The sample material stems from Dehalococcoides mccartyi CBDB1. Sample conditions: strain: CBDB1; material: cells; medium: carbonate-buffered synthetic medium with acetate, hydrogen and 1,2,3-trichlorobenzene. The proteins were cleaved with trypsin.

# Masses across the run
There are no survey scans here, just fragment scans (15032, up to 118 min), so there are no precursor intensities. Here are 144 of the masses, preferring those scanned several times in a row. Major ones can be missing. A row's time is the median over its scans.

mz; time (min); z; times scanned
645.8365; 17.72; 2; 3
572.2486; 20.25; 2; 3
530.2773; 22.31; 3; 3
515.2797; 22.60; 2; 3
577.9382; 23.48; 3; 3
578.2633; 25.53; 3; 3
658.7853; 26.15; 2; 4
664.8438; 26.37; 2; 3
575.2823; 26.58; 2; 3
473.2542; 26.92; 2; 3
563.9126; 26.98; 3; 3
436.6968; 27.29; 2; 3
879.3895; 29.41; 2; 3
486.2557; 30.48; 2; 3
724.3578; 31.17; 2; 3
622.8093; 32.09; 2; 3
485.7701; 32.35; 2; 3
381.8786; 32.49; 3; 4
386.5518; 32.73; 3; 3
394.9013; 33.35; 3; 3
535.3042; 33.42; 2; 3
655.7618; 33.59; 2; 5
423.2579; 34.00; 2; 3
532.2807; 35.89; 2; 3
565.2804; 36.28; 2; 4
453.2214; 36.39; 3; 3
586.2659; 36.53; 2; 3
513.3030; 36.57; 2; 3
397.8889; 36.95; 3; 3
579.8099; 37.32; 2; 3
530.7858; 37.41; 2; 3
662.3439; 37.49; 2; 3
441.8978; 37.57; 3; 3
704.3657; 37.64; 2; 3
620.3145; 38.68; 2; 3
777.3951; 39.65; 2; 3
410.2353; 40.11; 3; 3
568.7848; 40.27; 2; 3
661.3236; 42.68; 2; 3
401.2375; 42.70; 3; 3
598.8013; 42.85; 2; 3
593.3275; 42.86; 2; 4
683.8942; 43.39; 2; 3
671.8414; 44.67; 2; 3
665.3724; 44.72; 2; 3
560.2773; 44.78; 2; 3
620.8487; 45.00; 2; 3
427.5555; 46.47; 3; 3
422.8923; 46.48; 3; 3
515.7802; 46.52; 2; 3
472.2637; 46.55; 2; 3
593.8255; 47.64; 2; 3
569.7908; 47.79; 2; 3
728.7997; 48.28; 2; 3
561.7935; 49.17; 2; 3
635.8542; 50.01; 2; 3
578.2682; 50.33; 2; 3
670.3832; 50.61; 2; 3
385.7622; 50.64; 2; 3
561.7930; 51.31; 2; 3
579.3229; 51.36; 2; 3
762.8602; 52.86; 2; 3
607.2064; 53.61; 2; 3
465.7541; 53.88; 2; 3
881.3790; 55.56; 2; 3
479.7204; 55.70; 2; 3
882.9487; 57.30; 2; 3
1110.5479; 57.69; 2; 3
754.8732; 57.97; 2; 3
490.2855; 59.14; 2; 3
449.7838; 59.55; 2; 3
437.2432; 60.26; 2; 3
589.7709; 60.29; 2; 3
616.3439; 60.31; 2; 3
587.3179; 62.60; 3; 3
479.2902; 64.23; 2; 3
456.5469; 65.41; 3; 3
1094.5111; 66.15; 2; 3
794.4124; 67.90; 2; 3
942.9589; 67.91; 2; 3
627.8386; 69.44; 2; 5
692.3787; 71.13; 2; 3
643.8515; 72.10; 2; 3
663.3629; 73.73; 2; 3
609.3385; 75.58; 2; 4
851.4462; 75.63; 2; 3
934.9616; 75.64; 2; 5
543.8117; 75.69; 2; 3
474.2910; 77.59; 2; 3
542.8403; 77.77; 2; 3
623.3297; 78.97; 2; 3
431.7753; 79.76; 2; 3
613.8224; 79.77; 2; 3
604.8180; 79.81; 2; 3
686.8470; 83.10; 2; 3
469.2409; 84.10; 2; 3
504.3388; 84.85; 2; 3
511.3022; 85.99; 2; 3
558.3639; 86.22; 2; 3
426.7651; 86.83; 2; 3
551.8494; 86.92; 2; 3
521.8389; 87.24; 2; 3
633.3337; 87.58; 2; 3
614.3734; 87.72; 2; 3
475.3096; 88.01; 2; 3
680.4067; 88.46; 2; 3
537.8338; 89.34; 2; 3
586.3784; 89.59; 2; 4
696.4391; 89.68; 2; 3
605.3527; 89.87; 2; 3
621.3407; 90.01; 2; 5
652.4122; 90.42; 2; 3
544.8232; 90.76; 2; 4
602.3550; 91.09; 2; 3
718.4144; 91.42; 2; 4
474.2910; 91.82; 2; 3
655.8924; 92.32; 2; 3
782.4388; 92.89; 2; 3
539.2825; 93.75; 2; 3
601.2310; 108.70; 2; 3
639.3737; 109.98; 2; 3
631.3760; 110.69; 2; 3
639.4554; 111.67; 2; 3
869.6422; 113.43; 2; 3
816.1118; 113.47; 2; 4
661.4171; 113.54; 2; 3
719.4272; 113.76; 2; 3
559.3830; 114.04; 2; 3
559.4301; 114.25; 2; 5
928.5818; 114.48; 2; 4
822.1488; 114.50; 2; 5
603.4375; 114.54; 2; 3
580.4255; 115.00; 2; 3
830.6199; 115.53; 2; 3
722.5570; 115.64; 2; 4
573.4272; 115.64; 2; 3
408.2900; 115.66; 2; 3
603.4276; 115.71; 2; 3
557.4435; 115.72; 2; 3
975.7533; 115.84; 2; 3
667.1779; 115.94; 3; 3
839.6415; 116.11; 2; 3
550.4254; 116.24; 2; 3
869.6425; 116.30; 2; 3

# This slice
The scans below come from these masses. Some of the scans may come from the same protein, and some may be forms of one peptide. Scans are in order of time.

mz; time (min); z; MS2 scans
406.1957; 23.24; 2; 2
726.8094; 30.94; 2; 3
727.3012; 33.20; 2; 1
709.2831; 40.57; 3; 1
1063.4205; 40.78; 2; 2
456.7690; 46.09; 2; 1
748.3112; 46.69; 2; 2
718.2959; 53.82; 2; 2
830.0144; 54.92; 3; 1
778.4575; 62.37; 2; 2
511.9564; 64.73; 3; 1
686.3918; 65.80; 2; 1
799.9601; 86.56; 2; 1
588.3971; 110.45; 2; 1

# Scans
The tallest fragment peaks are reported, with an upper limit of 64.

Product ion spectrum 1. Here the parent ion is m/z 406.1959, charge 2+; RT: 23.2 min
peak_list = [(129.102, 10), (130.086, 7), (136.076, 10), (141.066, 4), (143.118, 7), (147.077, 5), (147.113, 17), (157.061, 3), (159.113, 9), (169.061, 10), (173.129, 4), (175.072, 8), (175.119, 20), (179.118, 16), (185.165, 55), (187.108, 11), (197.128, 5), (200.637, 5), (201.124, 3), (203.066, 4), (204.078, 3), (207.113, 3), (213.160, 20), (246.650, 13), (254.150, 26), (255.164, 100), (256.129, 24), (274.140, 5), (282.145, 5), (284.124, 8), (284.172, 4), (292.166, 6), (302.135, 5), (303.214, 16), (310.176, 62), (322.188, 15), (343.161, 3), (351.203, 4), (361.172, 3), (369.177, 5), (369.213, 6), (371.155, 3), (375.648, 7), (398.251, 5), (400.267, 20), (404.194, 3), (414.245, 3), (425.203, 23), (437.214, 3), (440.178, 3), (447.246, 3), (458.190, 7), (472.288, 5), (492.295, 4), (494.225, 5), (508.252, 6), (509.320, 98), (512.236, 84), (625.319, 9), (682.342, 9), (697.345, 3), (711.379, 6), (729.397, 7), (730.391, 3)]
Call: EGISDYK
Assignment confidence: 0.99
Next best: none in contention
Source protein: Probable transaldolase (tal, Q3Z6N2)
Ion assignments: y1-H2O = 129.102, y1-NH3 = 130.086, immonium Y = 136.076, y1 = 147.113, b2-H2O = 169.061, b3-H2O = 282.145, y2-H2O = 292.166, y2 = 310.176, b4-H2O = 369.177, y3 = 425.203, y4-H2O = 494.225, y4 = 512.236, y5 = 625.319, y6 = 682.342

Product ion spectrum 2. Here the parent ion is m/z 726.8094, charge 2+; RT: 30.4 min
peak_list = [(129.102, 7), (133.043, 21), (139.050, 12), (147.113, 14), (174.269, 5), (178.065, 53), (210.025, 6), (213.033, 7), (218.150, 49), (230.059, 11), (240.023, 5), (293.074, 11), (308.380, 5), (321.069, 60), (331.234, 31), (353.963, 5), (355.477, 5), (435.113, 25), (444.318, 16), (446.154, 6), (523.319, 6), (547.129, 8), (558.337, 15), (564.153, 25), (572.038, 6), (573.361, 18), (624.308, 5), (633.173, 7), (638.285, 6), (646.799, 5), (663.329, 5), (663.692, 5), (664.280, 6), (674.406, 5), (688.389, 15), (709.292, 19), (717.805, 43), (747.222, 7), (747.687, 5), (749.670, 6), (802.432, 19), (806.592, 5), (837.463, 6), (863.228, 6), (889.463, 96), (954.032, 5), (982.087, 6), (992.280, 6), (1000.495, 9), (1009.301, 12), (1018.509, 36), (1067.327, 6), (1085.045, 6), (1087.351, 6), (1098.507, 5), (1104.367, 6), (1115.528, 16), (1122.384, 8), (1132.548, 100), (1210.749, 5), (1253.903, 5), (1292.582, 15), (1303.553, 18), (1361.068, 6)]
Call: C(+57.02)C(+57.02)NESNDELLAK
Assignment confidence: 0.99
Next best: none in contention
Source protein: Ferredoxin, iron-sulfur cluster-binding protein (fdx1, A0A916KLL7)
Ion assignments: y1-H2O = 129.102, a1 = 133.043, y1 = 147.113, y2 = 218.150, a2 = 293.074, b2 = 321.069, y3 = 331.234, b3 = 435.113, y4 = 444.318, int(ESND) = 446.154, b4-NH3 = 547.129, b4 = 564.153, y5 = 573.361, b5-H2O = 633.173, y11-NH3++ = 638.285, y11++ = 646.799, y6 = 688.389, prec-H2O++ = 717.805, b6-H2O = 747.222, y7 = 802.432, b7-NH3 = 863.228, y8 = 889.463, b8-NH3 = 992.280, y9-H2O = 1000.495, b8 = 1009.301, y9 = 1018.509, b9-H2O = 1104.367, y10-NH3 = 1115.528, b9 = 1122.384, y10 = 1132.548, y11 = 1292.582

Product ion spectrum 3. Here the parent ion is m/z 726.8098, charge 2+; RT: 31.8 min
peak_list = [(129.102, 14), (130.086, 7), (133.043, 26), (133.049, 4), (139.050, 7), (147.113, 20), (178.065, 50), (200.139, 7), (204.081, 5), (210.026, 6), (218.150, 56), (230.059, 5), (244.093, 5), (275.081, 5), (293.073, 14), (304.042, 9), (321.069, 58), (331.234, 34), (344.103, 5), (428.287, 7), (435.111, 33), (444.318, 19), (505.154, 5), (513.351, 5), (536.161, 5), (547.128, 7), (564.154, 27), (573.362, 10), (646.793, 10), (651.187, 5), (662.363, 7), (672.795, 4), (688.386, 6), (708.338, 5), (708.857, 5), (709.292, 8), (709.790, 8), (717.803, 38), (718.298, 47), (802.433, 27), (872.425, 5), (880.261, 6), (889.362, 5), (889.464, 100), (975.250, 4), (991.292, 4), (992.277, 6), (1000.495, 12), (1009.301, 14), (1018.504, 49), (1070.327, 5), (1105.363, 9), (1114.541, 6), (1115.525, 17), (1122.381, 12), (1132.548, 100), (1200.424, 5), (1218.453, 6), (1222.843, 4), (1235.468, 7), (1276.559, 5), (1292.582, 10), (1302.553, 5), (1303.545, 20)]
Same precursor as scan 2. Recurring here: that scan's y5, y6, y7, y8, y9, y10, y11 and y11++.
Call: C(+57.02)C(+57.02)NESNDELLAK
Assignment confidence: 0.99
Next best: none in contention
Source protein: Ferredoxin, iron-sulfur cluster-binding protein (fdx1, A0A916KLL7)
Ion assignments: y1-H2O = 129.102, y1-NH3 = 130.086, a1 = 133.043, y1 = 147.113, y2-H2O = 200.139, y2 = 218.150, int(NE) = 244.093, int(C(+57.02)N) = 275.081, a2 = 293.073, b2 = 321.069, y3 = 331.234, b3 = 435.111, y4 = 444.318, a4 = 536.161, b4-NH3 = 547.128, b4 = 564.154, y5 = 573.362, y11++ = 646.793, b5 = 651.187, y6 = 688.386, prec-H2O++ = 717.803, prec-NH3++ = 718.298, y7 = 802.433, b7 = 880.261, y8 = 889.464, b8-H2O = 991.292, b8-NH3 = 992.277, y9-H2O = 1000.495, b8 = 1009.301, y9 = 1018.504, b9-NH3 = 1105.363, y10-H2O = 1114.541, y10-NH3 = 1115.525, b9 = 1122.381, y10 = 1132.548, b10 = 1235.468, y11 = 1292.582

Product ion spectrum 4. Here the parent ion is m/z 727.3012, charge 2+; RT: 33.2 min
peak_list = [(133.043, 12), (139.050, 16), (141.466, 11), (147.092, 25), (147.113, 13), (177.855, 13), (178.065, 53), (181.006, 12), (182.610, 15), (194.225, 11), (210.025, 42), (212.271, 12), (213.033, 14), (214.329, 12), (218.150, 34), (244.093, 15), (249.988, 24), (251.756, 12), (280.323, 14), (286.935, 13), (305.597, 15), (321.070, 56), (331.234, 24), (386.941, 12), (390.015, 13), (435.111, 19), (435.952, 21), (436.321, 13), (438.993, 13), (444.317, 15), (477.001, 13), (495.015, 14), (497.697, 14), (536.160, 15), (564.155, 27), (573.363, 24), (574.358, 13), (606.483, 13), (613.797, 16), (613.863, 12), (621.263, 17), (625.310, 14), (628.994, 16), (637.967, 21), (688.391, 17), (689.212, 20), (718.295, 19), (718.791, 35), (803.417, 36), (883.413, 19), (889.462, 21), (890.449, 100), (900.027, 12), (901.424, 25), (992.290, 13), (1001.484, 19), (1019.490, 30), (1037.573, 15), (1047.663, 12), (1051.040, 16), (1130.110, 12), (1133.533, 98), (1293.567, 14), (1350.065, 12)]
Compared with scan 3, the neutral mass is about 0.98 Da heavier. The peaks in common include that scan's b3, b4, y1, y2, y3, y4, y5 and y6. Moved by the same mass: scan 3's y7 to 803.417, y8 to 890.449, y9 to 1019.490, y10 to 1133.533, y11 to 1293.567.
Call: C(+57.02)C(+57.02)NESN(+0.98)DELLAK
Assignment confidence: 0.99
Next best: none in contention
Source protein: Ferredoxin, iron-sulfur cluster-binding protein (fdx1, A0A916KLL7)
Ion assignments: a1 = 133.043, y1 = 147.113, y2 = 218.150, int(NE) = 244.093, b2 = 321.070, y3 = 331.234, b3 = 435.111, y4 = 444.317, a4 = 536.160, b4 = 564.155, y5 = 573.363, y6 = 688.391, prec-H2O++ = 718.295, prec-NH3++ = 718.791, y7 = 803.417, y8 = 890.449, y9-H2O = 1001.484, y9 = 1019.490, y10 = 1133.533, y11 = 1293.567

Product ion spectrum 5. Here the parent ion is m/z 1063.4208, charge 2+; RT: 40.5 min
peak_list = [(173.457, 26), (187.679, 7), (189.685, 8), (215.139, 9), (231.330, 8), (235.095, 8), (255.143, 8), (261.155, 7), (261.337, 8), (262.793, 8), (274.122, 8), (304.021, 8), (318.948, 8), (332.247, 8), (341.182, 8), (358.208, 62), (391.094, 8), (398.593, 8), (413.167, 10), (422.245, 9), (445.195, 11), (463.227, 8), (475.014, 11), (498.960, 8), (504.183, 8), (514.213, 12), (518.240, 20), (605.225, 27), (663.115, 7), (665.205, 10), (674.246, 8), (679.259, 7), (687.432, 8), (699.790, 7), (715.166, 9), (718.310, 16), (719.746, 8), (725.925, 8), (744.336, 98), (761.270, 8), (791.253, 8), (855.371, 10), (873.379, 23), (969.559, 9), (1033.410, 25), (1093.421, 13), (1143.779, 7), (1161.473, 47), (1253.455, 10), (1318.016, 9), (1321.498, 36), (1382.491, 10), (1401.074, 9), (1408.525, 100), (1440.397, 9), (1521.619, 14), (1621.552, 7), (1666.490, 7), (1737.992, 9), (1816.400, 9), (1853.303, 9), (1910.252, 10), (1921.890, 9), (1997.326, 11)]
Call: ITDDC(+57.02)ISC(+57.02)GAC(+57.02)EPEC(+57.02)PNK
Assignment confidence: 0.99
Next best: none in contention
Source protein: Ferredoxin, iron-sulfur cluster-binding protein (fdx1, A0A916KLL7)
Ion assignments: b2 = 215.139, y2 = 261.155, int(C(+57.02)I) = 274.122, y3-NH3 = 341.182, y3 = 358.208, int(DDC(+57.02)) = 391.094, b4 = 445.195, y4 = 518.240, b5 = 605.225, b6 = 718.310, y6 = 744.336, y7-H2O = 855.371, y7 = 873.379, y8 = 1033.410, b10 = 1093.421, y10 = 1161.473, b11 = 1253.455, y11 = 1321.498, b12 = 1382.491, y12 = 1408.525, y13 = 1521.619

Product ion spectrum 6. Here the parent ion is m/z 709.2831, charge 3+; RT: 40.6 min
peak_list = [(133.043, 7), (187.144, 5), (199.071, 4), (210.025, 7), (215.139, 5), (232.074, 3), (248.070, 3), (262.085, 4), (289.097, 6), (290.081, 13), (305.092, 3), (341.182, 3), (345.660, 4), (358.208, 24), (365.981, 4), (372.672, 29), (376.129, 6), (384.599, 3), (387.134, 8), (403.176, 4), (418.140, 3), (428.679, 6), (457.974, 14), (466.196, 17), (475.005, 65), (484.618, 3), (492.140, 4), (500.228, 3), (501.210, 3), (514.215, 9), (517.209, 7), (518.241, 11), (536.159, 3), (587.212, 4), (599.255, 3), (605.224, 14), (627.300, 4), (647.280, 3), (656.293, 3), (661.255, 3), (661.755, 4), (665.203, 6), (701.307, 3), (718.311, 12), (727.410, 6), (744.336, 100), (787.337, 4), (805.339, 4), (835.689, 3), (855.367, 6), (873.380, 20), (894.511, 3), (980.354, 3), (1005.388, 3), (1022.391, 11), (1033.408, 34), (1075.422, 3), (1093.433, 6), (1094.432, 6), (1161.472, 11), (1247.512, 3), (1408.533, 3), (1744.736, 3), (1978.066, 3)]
Same neutral mass as scan 5, in a different charge state and at about the same time. Recurring here: scan 5's b10, y3, y4, y6, y7, y8, y10 and y12.
Call: ITDDC(+57.02)ISC(+57.02)GAC(+57.02)EPEC(+57.02)PNK
Assignment confidence: 0.99
Next best: none in contention
Source protein: Ferredoxin, iron-sulfur cluster-binding protein (fdx1, A0A916KLL7)
Ion assignments: immonium C(cam) = 133.043, a2 = 187.144, b2 = 215.139, int(AC(+57.02)) = 232.074, int(SC(+57.02)) = 248.070, int(C(+57.02)E-CO) = 262.085, int(C(+57.02)GA) = 289.097, int(C(+57.02)E) = 290.081, int(SC(+57.02)G) = 305.092, y3-NH3 = 341.182, y3 = 358.208, y6++ = 372.672, int(SC(+57.02)GA) = 376.129, int(C(+57.02)EP) = 387.134, int(GAC(+57.02)E) = 418.140, y7-NH3++ = 428.679, int(TDDC(+57.02)) = 492.140, y4-H2O = 500.228, y4-NH3 = 501.210, y8++ = 517.209, y4 = 518.241, b5-H2O = 587.212, b5 = 605.224, y5 = 647.280, y11++ = 661.255, y11++ isotope = 661.755, b6 = 718.311, y6 = 744.336, b7-H2O = 787.337, b7 = 805.339, y7-H2O = 855.367, y7 = 873.380, b9 = 1022.391, y8 = 1033.408, b10-H2O = 1075.422, b10 = 1093.433, b10 isotope = 1094.432, y10 = 1161.472, y12 = 1408.533

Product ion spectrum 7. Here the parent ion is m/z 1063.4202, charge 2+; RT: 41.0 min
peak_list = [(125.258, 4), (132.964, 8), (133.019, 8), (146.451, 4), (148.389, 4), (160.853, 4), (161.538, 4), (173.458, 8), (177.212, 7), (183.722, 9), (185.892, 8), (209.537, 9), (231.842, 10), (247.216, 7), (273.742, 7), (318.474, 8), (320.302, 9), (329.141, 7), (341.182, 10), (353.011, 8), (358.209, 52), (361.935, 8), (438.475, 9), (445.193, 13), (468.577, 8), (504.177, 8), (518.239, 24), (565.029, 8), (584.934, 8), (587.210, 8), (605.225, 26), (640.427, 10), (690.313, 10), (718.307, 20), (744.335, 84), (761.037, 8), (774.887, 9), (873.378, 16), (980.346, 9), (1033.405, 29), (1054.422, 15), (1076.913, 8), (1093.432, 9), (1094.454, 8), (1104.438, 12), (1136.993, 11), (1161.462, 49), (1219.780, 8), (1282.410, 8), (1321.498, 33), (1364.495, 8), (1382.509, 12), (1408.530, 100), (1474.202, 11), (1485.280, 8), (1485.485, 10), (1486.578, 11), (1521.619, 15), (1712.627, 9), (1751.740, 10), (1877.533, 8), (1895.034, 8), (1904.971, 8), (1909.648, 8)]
Same precursor as scan 5. Recurring here: scan 5's y4, y6, y7, y8, y10, y11, y12 and y13.
Call: ITDDC(+57.02)ISC(+57.02)GAC(+57.02)EPEC(+57.02)PNK
Assignment confidence: 0.99
Next best: none in contention
Source protein: Ferredoxin, iron-sulfur cluster-binding protein (fdx1, A0A916KLL7)
Ion assignments: y3-NH3 = 341.182, y3 = 358.209, b4 = 445.193, int(DDC(+57.02)I) = 504.177, y4 = 518.239, b5-H2O = 587.210, b5 = 605.225, a6 = 690.313, b6 = 718.307, y6 = 744.335, y7 = 873.378, y8 = 1033.405, prec-H2O++ = 1054.422, b10 = 1093.432, y9 = 1104.438, y10 = 1161.462, y11 = 1321.498, b12-H2O = 1364.495, b12 = 1382.509, y12 = 1408.530, y13 = 1521.619

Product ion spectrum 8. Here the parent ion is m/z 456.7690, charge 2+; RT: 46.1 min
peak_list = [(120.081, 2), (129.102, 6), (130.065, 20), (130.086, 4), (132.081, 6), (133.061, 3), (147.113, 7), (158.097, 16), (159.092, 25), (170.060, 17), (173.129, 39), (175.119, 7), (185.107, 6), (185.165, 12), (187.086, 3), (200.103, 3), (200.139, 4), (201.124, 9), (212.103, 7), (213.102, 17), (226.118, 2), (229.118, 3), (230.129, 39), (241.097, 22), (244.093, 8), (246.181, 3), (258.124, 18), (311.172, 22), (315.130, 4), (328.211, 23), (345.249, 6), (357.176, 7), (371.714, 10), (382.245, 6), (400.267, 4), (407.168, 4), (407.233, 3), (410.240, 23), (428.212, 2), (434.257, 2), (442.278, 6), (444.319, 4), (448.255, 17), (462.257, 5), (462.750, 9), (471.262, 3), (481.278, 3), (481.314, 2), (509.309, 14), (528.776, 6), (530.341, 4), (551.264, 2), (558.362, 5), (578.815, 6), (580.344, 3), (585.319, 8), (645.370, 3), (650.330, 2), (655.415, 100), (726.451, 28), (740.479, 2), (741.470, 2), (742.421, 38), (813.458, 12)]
Call: WAPNVVVK
Assignment confidence: 0.99
Next best: none in contention
Source protein: Probable transaldolase (tal, Q3Z6N2)
Ion assignments: y1-H2O = 129.102, y1-NH3 = 130.086, y1 = 147.113, immonium W = 159.092, a2 = 230.129, y2 = 246.181, b2 = 258.124, int(PNV) = 311.172, y6++ = 328.211, y3 = 345.249, int(PNVV) = 410.240, y4 = 444.319, prec-NH3++ = 448.255, int(PNVVV) = 509.309, b5-NH3 = 551.264, y5 = 558.362, b6-NH3 = 650.330, y6 = 655.415, y7 = 726.451

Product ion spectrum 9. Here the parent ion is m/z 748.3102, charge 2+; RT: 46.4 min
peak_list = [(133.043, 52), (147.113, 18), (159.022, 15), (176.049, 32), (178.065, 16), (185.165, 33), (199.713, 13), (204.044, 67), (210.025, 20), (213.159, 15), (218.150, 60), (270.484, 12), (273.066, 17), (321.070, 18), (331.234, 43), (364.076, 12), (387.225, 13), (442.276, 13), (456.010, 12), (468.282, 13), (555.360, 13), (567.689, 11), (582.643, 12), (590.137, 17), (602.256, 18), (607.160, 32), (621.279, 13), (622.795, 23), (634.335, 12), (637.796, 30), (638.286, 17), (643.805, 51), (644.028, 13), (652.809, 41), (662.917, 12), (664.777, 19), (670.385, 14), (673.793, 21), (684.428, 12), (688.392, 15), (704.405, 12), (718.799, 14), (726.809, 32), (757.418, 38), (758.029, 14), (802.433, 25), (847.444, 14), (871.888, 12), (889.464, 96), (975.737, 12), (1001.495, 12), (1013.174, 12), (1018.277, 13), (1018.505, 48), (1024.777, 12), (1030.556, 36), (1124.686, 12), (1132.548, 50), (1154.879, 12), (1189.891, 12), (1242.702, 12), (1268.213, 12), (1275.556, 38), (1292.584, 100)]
Against scan 3, this peptide measures about 43.00 Da heavier. Recurring here: that scan's y2, y3, y6, y7, y8, y9, y10 and y11. Moved by the same mass: that scan's b2 to 364.076, b4 to 607.160.
Call: (+43.01)-C(+57.02)C(+57.02)NESNDELLAK
Assignment confidence: 0.90
Next best: none in contention
Source protein: Ferredoxin, iron-sulfur cluster-binding protein (fdx1, A0A916KLL7)
Ion assignments: immonium C(cam) = 133.043, y1 = 147.113, a1 = 176.049, b1 = 204.044, y2 = 218.150, y3 = 331.234, b2 = 364.076, b4-NH3 = 590.137, b4 = 607.160, y11-NH3++ = 638.286, y6 = 688.392, y7 = 802.433, y8 = 889.464, y9 = 1018.505, y10 = 1132.548, y11-NH3 = 1275.556, y11 = 1292.584

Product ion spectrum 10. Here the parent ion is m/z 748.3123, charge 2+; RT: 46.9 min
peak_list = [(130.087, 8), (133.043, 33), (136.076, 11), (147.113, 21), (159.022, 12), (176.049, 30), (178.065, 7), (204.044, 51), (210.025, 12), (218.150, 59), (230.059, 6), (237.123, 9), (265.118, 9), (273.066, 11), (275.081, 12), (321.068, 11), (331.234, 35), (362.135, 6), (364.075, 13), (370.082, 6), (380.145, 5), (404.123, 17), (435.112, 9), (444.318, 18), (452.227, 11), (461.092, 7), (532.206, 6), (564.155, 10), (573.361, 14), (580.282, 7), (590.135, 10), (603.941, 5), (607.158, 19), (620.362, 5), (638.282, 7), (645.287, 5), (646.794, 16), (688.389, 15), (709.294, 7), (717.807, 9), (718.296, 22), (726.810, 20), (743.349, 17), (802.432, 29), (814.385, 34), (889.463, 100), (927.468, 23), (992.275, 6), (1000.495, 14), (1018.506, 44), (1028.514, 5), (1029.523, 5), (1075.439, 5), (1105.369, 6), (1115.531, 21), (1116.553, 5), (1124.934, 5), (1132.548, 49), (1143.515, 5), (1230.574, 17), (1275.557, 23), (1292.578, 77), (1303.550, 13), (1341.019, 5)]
The same precursor as scan 9. The peaks in common include that scan's y2, y3, y6, y7, y8, y9, y10 and y11.
Call: (+43.01)-C(+57.02)C(+57.02)NESNDELLAK
Assignment confidence: 0.90
Next best: none in contention
Source protein: Ferredoxin, iron-sulfur cluster-binding protein (fdx1, A0A916KLL7)
Ion assignments: y1-NH3 = 130.087, immonium C(cam) = 133.043, y1 = 147.113, a1 = 176.049, b1 = 204.044, y2 = 218.150, int(C(+57.02)N) = 275.081, y3 = 331.234, b2 = 364.075, int(C(+57.02)NE) = 404.123, y4 = 444.318, b3-NH3 = 461.092, y5 = 573.361, b4-NH3 = 590.135, b4 = 607.158, y11-NH3++ = 638.282, y11++ = 646.794, y6 = 688.389, y7 = 802.432, y8 = 889.463, y9-H2O = 1000.495, y9 = 1018.506, y10-NH3 = 1115.531, y10 = 1132.548, y11-NH3 = 1275.557, y11 = 1292.578

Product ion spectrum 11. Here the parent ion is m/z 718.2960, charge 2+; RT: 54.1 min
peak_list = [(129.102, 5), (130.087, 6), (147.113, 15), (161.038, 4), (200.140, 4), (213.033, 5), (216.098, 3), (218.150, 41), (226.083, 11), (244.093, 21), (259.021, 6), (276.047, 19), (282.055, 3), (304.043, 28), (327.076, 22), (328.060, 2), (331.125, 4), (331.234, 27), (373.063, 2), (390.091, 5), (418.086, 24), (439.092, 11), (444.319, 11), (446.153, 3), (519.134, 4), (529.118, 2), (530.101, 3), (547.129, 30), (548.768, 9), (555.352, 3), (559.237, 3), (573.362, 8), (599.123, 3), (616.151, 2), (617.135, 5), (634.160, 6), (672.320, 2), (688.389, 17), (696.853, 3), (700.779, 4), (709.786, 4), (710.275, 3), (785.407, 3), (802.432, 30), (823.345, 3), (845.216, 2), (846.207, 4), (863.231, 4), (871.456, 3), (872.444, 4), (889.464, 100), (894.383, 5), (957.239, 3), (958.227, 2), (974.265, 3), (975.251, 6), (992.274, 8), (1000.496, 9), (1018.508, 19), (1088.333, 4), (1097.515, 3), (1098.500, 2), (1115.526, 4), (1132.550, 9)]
Relative to scan 2, this peptide measures about 17.03 Da lighter. Shared peaks include scan 2's y2, y3, y4, y5, y6, y7, y8 and y9. Moved by the same mass: that scan's b3 to 418.086, b4 to 547.129, b8 to 992.274, y10 to 1115.526.
Call: C(+57.02)C(+57.02)N(-17.03)ESNDELLAK
Assignment confidence: 0.90
Next best: none in contention
Source protein: Ferredoxin, iron-sulfur cluster-binding protein (fdx1, A0A916KLL7)
Ion assignments: y1-H2O = 129.102, y1-NH3 = 130.087, y1 = 147.113, y2-H2O = 200.140, y2 = 218.150, int(ESN) = 331.125, y3 = 331.234, a3 = 390.091, b3 = 418.086, y4 = 444.319, int(ESND) = 446.153, a4 = 519.134, b4-H2O = 529.118, b4-NH3 = 530.101, b4 = 547.129, y5-H2O = 555.352, y5 = 573.362, b5-H2O = 616.151, b5-NH3 = 617.135, b5 = 634.160, y6 = 688.389, prec-NH3++ = 709.786, y7-NH3 = 785.407, y7 = 802.432, b7-H2O = 845.216, b7-NH3 = 846.207, b7 = 863.231, y8-H2O = 871.456, y8-NH3 = 872.444, y8 = 889.464, b8-H2O = 974.265, b8-NH3 = 975.251, b8 = 992.274, y9-H2O = 1000.496, y9 = 1018.508, b9-NH3 = 1088.333, y10-H2O = 1097.515, y10-NH3 = 1098.500, y10 = 1115.526

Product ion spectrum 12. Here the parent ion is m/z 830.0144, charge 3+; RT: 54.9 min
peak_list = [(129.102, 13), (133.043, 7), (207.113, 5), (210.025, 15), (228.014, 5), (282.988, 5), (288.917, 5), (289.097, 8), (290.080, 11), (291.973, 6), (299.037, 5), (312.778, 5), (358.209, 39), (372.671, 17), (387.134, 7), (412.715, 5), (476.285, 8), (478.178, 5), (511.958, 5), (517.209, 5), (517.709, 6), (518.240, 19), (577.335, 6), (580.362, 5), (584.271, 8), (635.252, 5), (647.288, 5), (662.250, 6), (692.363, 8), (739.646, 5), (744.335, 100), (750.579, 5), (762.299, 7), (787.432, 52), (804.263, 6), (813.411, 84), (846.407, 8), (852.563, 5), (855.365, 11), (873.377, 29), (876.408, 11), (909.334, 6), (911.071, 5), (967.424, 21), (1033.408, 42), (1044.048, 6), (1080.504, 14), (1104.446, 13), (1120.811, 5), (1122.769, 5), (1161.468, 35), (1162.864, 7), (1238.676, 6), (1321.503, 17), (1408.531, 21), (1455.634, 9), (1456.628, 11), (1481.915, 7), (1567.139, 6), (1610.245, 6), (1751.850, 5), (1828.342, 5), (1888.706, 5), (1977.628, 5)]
Relative to scan 6, the neutral mass is about 362.19 Da heavier. Shared peaks include that scan's y5, y6, y6++, y7, y8, y8++, y10 and y12. Shifted by that mass: scan 6's b2 to 577.335 (b5 here), b5 to 967.424 (b8 here), b6 to 1080.504 (b9 here), b10 to 1455.634 (b13 here).
Call: SFKITDDC(+57.02)ISC(+57.02)GAC(+57.02)EPEC(+57.02)PNK
Assignment confidence: 0.99
Next best: none in contention
Source protein: Ferredoxin, iron-sulfur cluster-binding protein (fdx1, A0A916KLL7)
Ion assignments: y1-H2O = 129.102, immonium C(cam) = 133.043, a2 = 207.113, int(C(+57.02)GA) = 289.097, int(C(+57.02)E) = 290.080, y3 = 358.209, y6++ = 372.671, int(C(+57.02)EP) = 387.134, b4 = 476.285, y8++ = 517.209, y8++ isotope = 517.709, y4 = 518.240, b5 = 577.335, b10++ = 584.271, y5 = 647.288, b6 = 692.363, y6 = 744.335, y7-H2O = 855.365, y7 = 873.377, b8 = 967.424, y8 = 1033.408, b9 = 1080.504, y9 = 1104.446, y10 = 1161.468, y11 = 1321.503, y12 = 1408.531, b13 = 1455.634, b13 isotope = 1456.628

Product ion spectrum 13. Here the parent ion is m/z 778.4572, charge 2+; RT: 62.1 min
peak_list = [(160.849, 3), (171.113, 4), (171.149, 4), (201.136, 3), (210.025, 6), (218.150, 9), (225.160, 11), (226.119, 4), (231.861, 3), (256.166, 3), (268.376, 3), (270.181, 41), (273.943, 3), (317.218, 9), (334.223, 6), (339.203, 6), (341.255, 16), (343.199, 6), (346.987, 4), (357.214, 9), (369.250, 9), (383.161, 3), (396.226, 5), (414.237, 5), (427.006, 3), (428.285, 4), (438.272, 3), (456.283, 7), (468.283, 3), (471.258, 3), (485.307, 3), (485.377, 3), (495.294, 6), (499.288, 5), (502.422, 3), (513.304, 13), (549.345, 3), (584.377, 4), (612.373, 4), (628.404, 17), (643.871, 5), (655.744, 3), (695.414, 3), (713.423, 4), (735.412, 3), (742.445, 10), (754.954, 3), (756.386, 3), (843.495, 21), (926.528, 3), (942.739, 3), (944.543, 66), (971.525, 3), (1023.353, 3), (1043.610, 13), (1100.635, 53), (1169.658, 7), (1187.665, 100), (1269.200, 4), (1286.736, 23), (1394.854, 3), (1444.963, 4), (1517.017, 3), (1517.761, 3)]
Call: LGVVSGVTTNPTLVAK
Assignment confidence: 0.99
Next best: none in contention
Source protein: Probable transaldolase (tal, Q3Z6N2)
Ion assignments: b2 = 171.113, y2 = 218.150, int(GVV) = 256.166, b3 = 270.181, y3 = 317.218, a4 = 341.255, int(GVVS) = 343.199, b4 = 369.250, a5 = 428.285, b5-H2O = 438.272, b5 = 456.283, a6 = 485.307, b6-H2O = 495.294, b6 = 513.304, a7 = 584.377, b7 = 612.373, y6 = 628.404, y13++ = 643.871, b8-H2O = 695.414, b8 = 713.423, y7 = 742.445, y8 = 843.495, y9-H2O = 926.528, y9 = 944.543, y10 = 1043.610, y11 = 1100.635, y12-H2O = 1169.658, y12 = 1187.665, y13 = 1286.736

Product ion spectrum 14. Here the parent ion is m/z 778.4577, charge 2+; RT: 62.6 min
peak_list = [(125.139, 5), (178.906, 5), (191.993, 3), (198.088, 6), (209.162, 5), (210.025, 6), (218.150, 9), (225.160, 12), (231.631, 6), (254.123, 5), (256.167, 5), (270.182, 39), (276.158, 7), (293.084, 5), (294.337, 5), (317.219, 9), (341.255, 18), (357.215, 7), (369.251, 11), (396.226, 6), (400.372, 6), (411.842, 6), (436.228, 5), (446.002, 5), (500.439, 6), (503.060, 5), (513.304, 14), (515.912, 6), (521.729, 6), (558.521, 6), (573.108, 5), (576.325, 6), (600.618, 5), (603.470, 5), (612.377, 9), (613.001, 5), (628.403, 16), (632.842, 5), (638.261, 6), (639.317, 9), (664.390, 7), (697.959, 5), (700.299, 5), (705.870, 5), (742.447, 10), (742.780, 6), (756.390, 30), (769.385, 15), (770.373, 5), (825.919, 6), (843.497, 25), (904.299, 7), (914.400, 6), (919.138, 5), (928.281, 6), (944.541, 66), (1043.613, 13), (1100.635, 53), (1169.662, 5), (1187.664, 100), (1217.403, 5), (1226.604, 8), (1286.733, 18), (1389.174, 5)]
The same precursor as scan 13. Shared peaks include scan 13's y6, y7, y8, y9, y10, y11, y12 and y13.
Call: LGVVSGVTTNPTLVAK
Assignment confidence: 0.99
Next best: none in contention
Source protein: Probable transaldolase (tal, Q3Z6N2)
Ion assignments: y2 = 218.150, int(GVV) = 256.167, b3 = 270.182, y3 = 317.219, a4 = 341.255, b4 = 369.251, b6 = 513.304, b7 = 612.377, y6 = 628.403, y7 = 742.447, y8 = 843.497, y9 = 944.541, y10 = 1043.613, y11 = 1100.635, y12-H2O = 1169.662, y12 = 1187.664, y13 = 1286.733

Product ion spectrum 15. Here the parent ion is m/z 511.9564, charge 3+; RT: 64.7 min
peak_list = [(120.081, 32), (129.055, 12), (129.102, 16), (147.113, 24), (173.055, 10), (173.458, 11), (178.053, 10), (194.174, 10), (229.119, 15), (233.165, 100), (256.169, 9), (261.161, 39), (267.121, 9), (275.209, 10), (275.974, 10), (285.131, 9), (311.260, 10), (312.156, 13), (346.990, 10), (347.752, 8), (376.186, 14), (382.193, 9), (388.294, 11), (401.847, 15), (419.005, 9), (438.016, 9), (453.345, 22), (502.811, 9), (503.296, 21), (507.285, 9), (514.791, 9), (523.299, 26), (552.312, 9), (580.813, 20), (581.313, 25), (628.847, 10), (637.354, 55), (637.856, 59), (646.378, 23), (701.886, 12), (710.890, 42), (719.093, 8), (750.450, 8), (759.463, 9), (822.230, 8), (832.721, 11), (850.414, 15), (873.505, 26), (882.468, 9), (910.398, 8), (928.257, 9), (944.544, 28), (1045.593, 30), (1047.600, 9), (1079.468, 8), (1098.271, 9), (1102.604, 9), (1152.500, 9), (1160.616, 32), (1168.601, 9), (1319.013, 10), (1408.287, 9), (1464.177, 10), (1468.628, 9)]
Call: IFLDTANIEEIKK
Assignment confidence: 0.99
Next best: none in contention
Source protein: Probable transaldolase (tal, Q3Z6N2)
Ion assignments: immonium F = 120.081, y1-H2O = 129.102, y1 = 147.113, int(LD) = 229.119, a2 = 233.165, b2 = 261.161, y2 = 275.209, int(FLD) = 376.186, y3 = 388.294, y9-NH3++ = 514.791, y9++ = 523.299, y10++ = 580.813, y10++ isotope = 581.313, y11-NH3++ = 628.847, y11++ = 637.354, y11++ isotope = 637.856, y5 = 646.378, y12-H2O++ = 701.886, y12++ = 710.890, y6 = 759.463, y7 = 873.505, y8 = 944.544, y9 = 1045.593, y10 = 1160.616

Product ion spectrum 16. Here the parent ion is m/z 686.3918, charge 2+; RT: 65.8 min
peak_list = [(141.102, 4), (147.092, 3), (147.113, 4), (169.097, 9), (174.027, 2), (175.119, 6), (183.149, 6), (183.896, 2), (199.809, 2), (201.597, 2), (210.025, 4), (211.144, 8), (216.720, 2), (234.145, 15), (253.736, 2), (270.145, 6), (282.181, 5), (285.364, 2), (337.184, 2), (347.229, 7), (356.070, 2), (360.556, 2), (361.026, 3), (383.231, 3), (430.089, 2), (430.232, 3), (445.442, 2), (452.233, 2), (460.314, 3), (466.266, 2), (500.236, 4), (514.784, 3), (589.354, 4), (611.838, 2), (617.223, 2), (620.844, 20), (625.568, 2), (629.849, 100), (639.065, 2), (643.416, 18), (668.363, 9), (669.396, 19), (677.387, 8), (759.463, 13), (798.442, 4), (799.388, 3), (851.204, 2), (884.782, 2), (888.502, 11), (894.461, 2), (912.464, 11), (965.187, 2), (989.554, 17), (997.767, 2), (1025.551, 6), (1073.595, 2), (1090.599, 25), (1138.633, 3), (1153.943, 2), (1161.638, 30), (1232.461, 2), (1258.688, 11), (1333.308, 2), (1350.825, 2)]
Call: IPATTEGLEIISK
Assignment confidence: 0.99
Next best: none in contention
Source protein: a variant or close relative of Probable transaldolase (tal, Q3Z6N2)
Ion assignments: int(PA-CO) = 141.102, y1 = 147.113, int(PA) = 169.097, a2 = 183.149, b2 = 211.144, y2 = 234.145, int(PAT) = 270.145, b3 = 282.181, y3 = 347.229, b4 = 383.231, y4 = 460.314, b5-H2O = 466.266, int(PATTE) = 500.236, y5 = 589.354, y12-H2O++ = 620.844, y12++ = 629.849, prec-H2O++ = 677.387, y7 = 759.463, y8 = 888.502, b9-H2O = 894.461, b9 = 912.464, y9 = 989.554, b10 = 1025.551, y10 = 1090.599, b11 = 1138.633, y11 = 1161.638, y12 = 1258.688

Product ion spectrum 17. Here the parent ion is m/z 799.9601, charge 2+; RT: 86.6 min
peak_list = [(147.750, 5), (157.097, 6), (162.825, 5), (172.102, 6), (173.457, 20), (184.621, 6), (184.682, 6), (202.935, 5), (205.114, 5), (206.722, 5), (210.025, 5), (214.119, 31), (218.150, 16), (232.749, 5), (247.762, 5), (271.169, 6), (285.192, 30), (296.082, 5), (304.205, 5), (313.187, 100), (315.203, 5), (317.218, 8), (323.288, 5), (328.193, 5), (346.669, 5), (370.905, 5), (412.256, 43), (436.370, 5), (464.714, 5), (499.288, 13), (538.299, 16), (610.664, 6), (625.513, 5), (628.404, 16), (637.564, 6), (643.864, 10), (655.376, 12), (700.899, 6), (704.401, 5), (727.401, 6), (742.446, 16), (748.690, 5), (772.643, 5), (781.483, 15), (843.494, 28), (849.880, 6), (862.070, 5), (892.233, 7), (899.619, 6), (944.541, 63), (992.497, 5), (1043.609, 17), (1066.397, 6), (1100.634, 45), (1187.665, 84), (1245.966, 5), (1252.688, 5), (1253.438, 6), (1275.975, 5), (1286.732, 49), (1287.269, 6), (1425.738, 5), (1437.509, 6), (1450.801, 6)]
Against scan 14, the neutral mass is about 43.00 Da heavier. The peaks in common include that scan's y6, y7, y8, y9, y10, y11, y12 and y13. Moved by the same mass: scan 14's b3 to 313.187, b4 to 412.256, b7 to 655.376.
Call: (+43.01)-LGVVSGVTTNPTLVAK
Assignment confidence: 0.90
Next best: none in contention
Source protein: Probable transaldolase (tal, Q3Z6N2)
Ion assignments: b1 = 157.097, b2 = 214.119, y2 = 218.150, a3 = 285.192, b3 = 313.187, y3 = 317.218, b4 = 412.256, b5 = 499.288, b6-H2O = 538.299, y6 = 628.404, y13++ = 643.864, b7 = 655.376, y7 = 742.446, y8 = 843.494, y9 = 944.541, y10 = 1043.609, y11 = 1100.634, y12 = 1187.665, y13 = 1286.732

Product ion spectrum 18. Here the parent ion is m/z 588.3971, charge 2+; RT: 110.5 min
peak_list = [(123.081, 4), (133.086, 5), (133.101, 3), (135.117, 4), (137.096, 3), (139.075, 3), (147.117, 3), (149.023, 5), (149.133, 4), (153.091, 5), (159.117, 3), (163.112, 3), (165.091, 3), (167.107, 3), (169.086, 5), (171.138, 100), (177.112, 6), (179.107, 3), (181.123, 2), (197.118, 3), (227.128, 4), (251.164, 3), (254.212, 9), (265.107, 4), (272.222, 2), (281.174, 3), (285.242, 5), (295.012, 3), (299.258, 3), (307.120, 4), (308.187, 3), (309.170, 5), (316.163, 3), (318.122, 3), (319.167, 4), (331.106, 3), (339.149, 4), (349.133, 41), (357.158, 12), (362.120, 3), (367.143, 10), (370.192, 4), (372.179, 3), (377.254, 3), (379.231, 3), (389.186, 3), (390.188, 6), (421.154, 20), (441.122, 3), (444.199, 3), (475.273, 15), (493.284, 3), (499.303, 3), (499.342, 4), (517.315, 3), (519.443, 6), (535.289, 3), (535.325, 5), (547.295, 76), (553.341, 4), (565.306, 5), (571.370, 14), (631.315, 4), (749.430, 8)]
Call: unidentified

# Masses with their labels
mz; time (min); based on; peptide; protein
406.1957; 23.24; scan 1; EGISDYK; tal
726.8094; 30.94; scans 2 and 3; C(+57.02)C(+57.02)NESNDELLAK; fdx1
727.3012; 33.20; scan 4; C(+57.02)C(+57.02)NESN(+0.98)DELLAK; fdx1
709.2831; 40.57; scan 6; ITDDC(+57.02)ISC(+57.02)GAC(+57.02)EPEC(+57.02)PNK; fdx1
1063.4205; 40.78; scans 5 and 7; ITDDC(+57.02)ISC(+57.02)GAC(+57.02)EPEC(+57.02)PNK; fdx1
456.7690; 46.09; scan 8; WAPNVVVK; tal
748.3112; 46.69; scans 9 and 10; (+43.01)-C(+57.02)C(+57.02)NESNDELLAK; fdx1
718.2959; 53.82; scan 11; C(+57.02)C(+57.02)N(-17.03)ESNDELLAK; fdx1
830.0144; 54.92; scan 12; SFKITDDC(+57.02)ISC(+57.02)GAC(+57.02)EPEC(+57.02)PNK; fdx1
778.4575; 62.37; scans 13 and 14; LGVVSGVTTNPTLVAK; tal
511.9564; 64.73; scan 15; IFLDTANIEEIKK; tal
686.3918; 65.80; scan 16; IPATTEGLEIISK; a variant or close relative of tal
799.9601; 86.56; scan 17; (+43.01)-LGVVSGVTTNPTLVAK; tal
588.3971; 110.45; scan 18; no label; -

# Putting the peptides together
- Scans 1, 8, 13, 14, 15, 16 and 17: 5 peptides of Probable transaldolase (tal, Q3Z6N2) or of its close relatives.
- Scans 2, 3, 4, 5, 6, 7, 9, 10, 11 and 12: 3 peptides of Ferredoxin, iron-sulfur cluster-binding protein (fdx1, A0A916KLL7). These scans cover residues 2-22 and 62-73 of its 84 residues.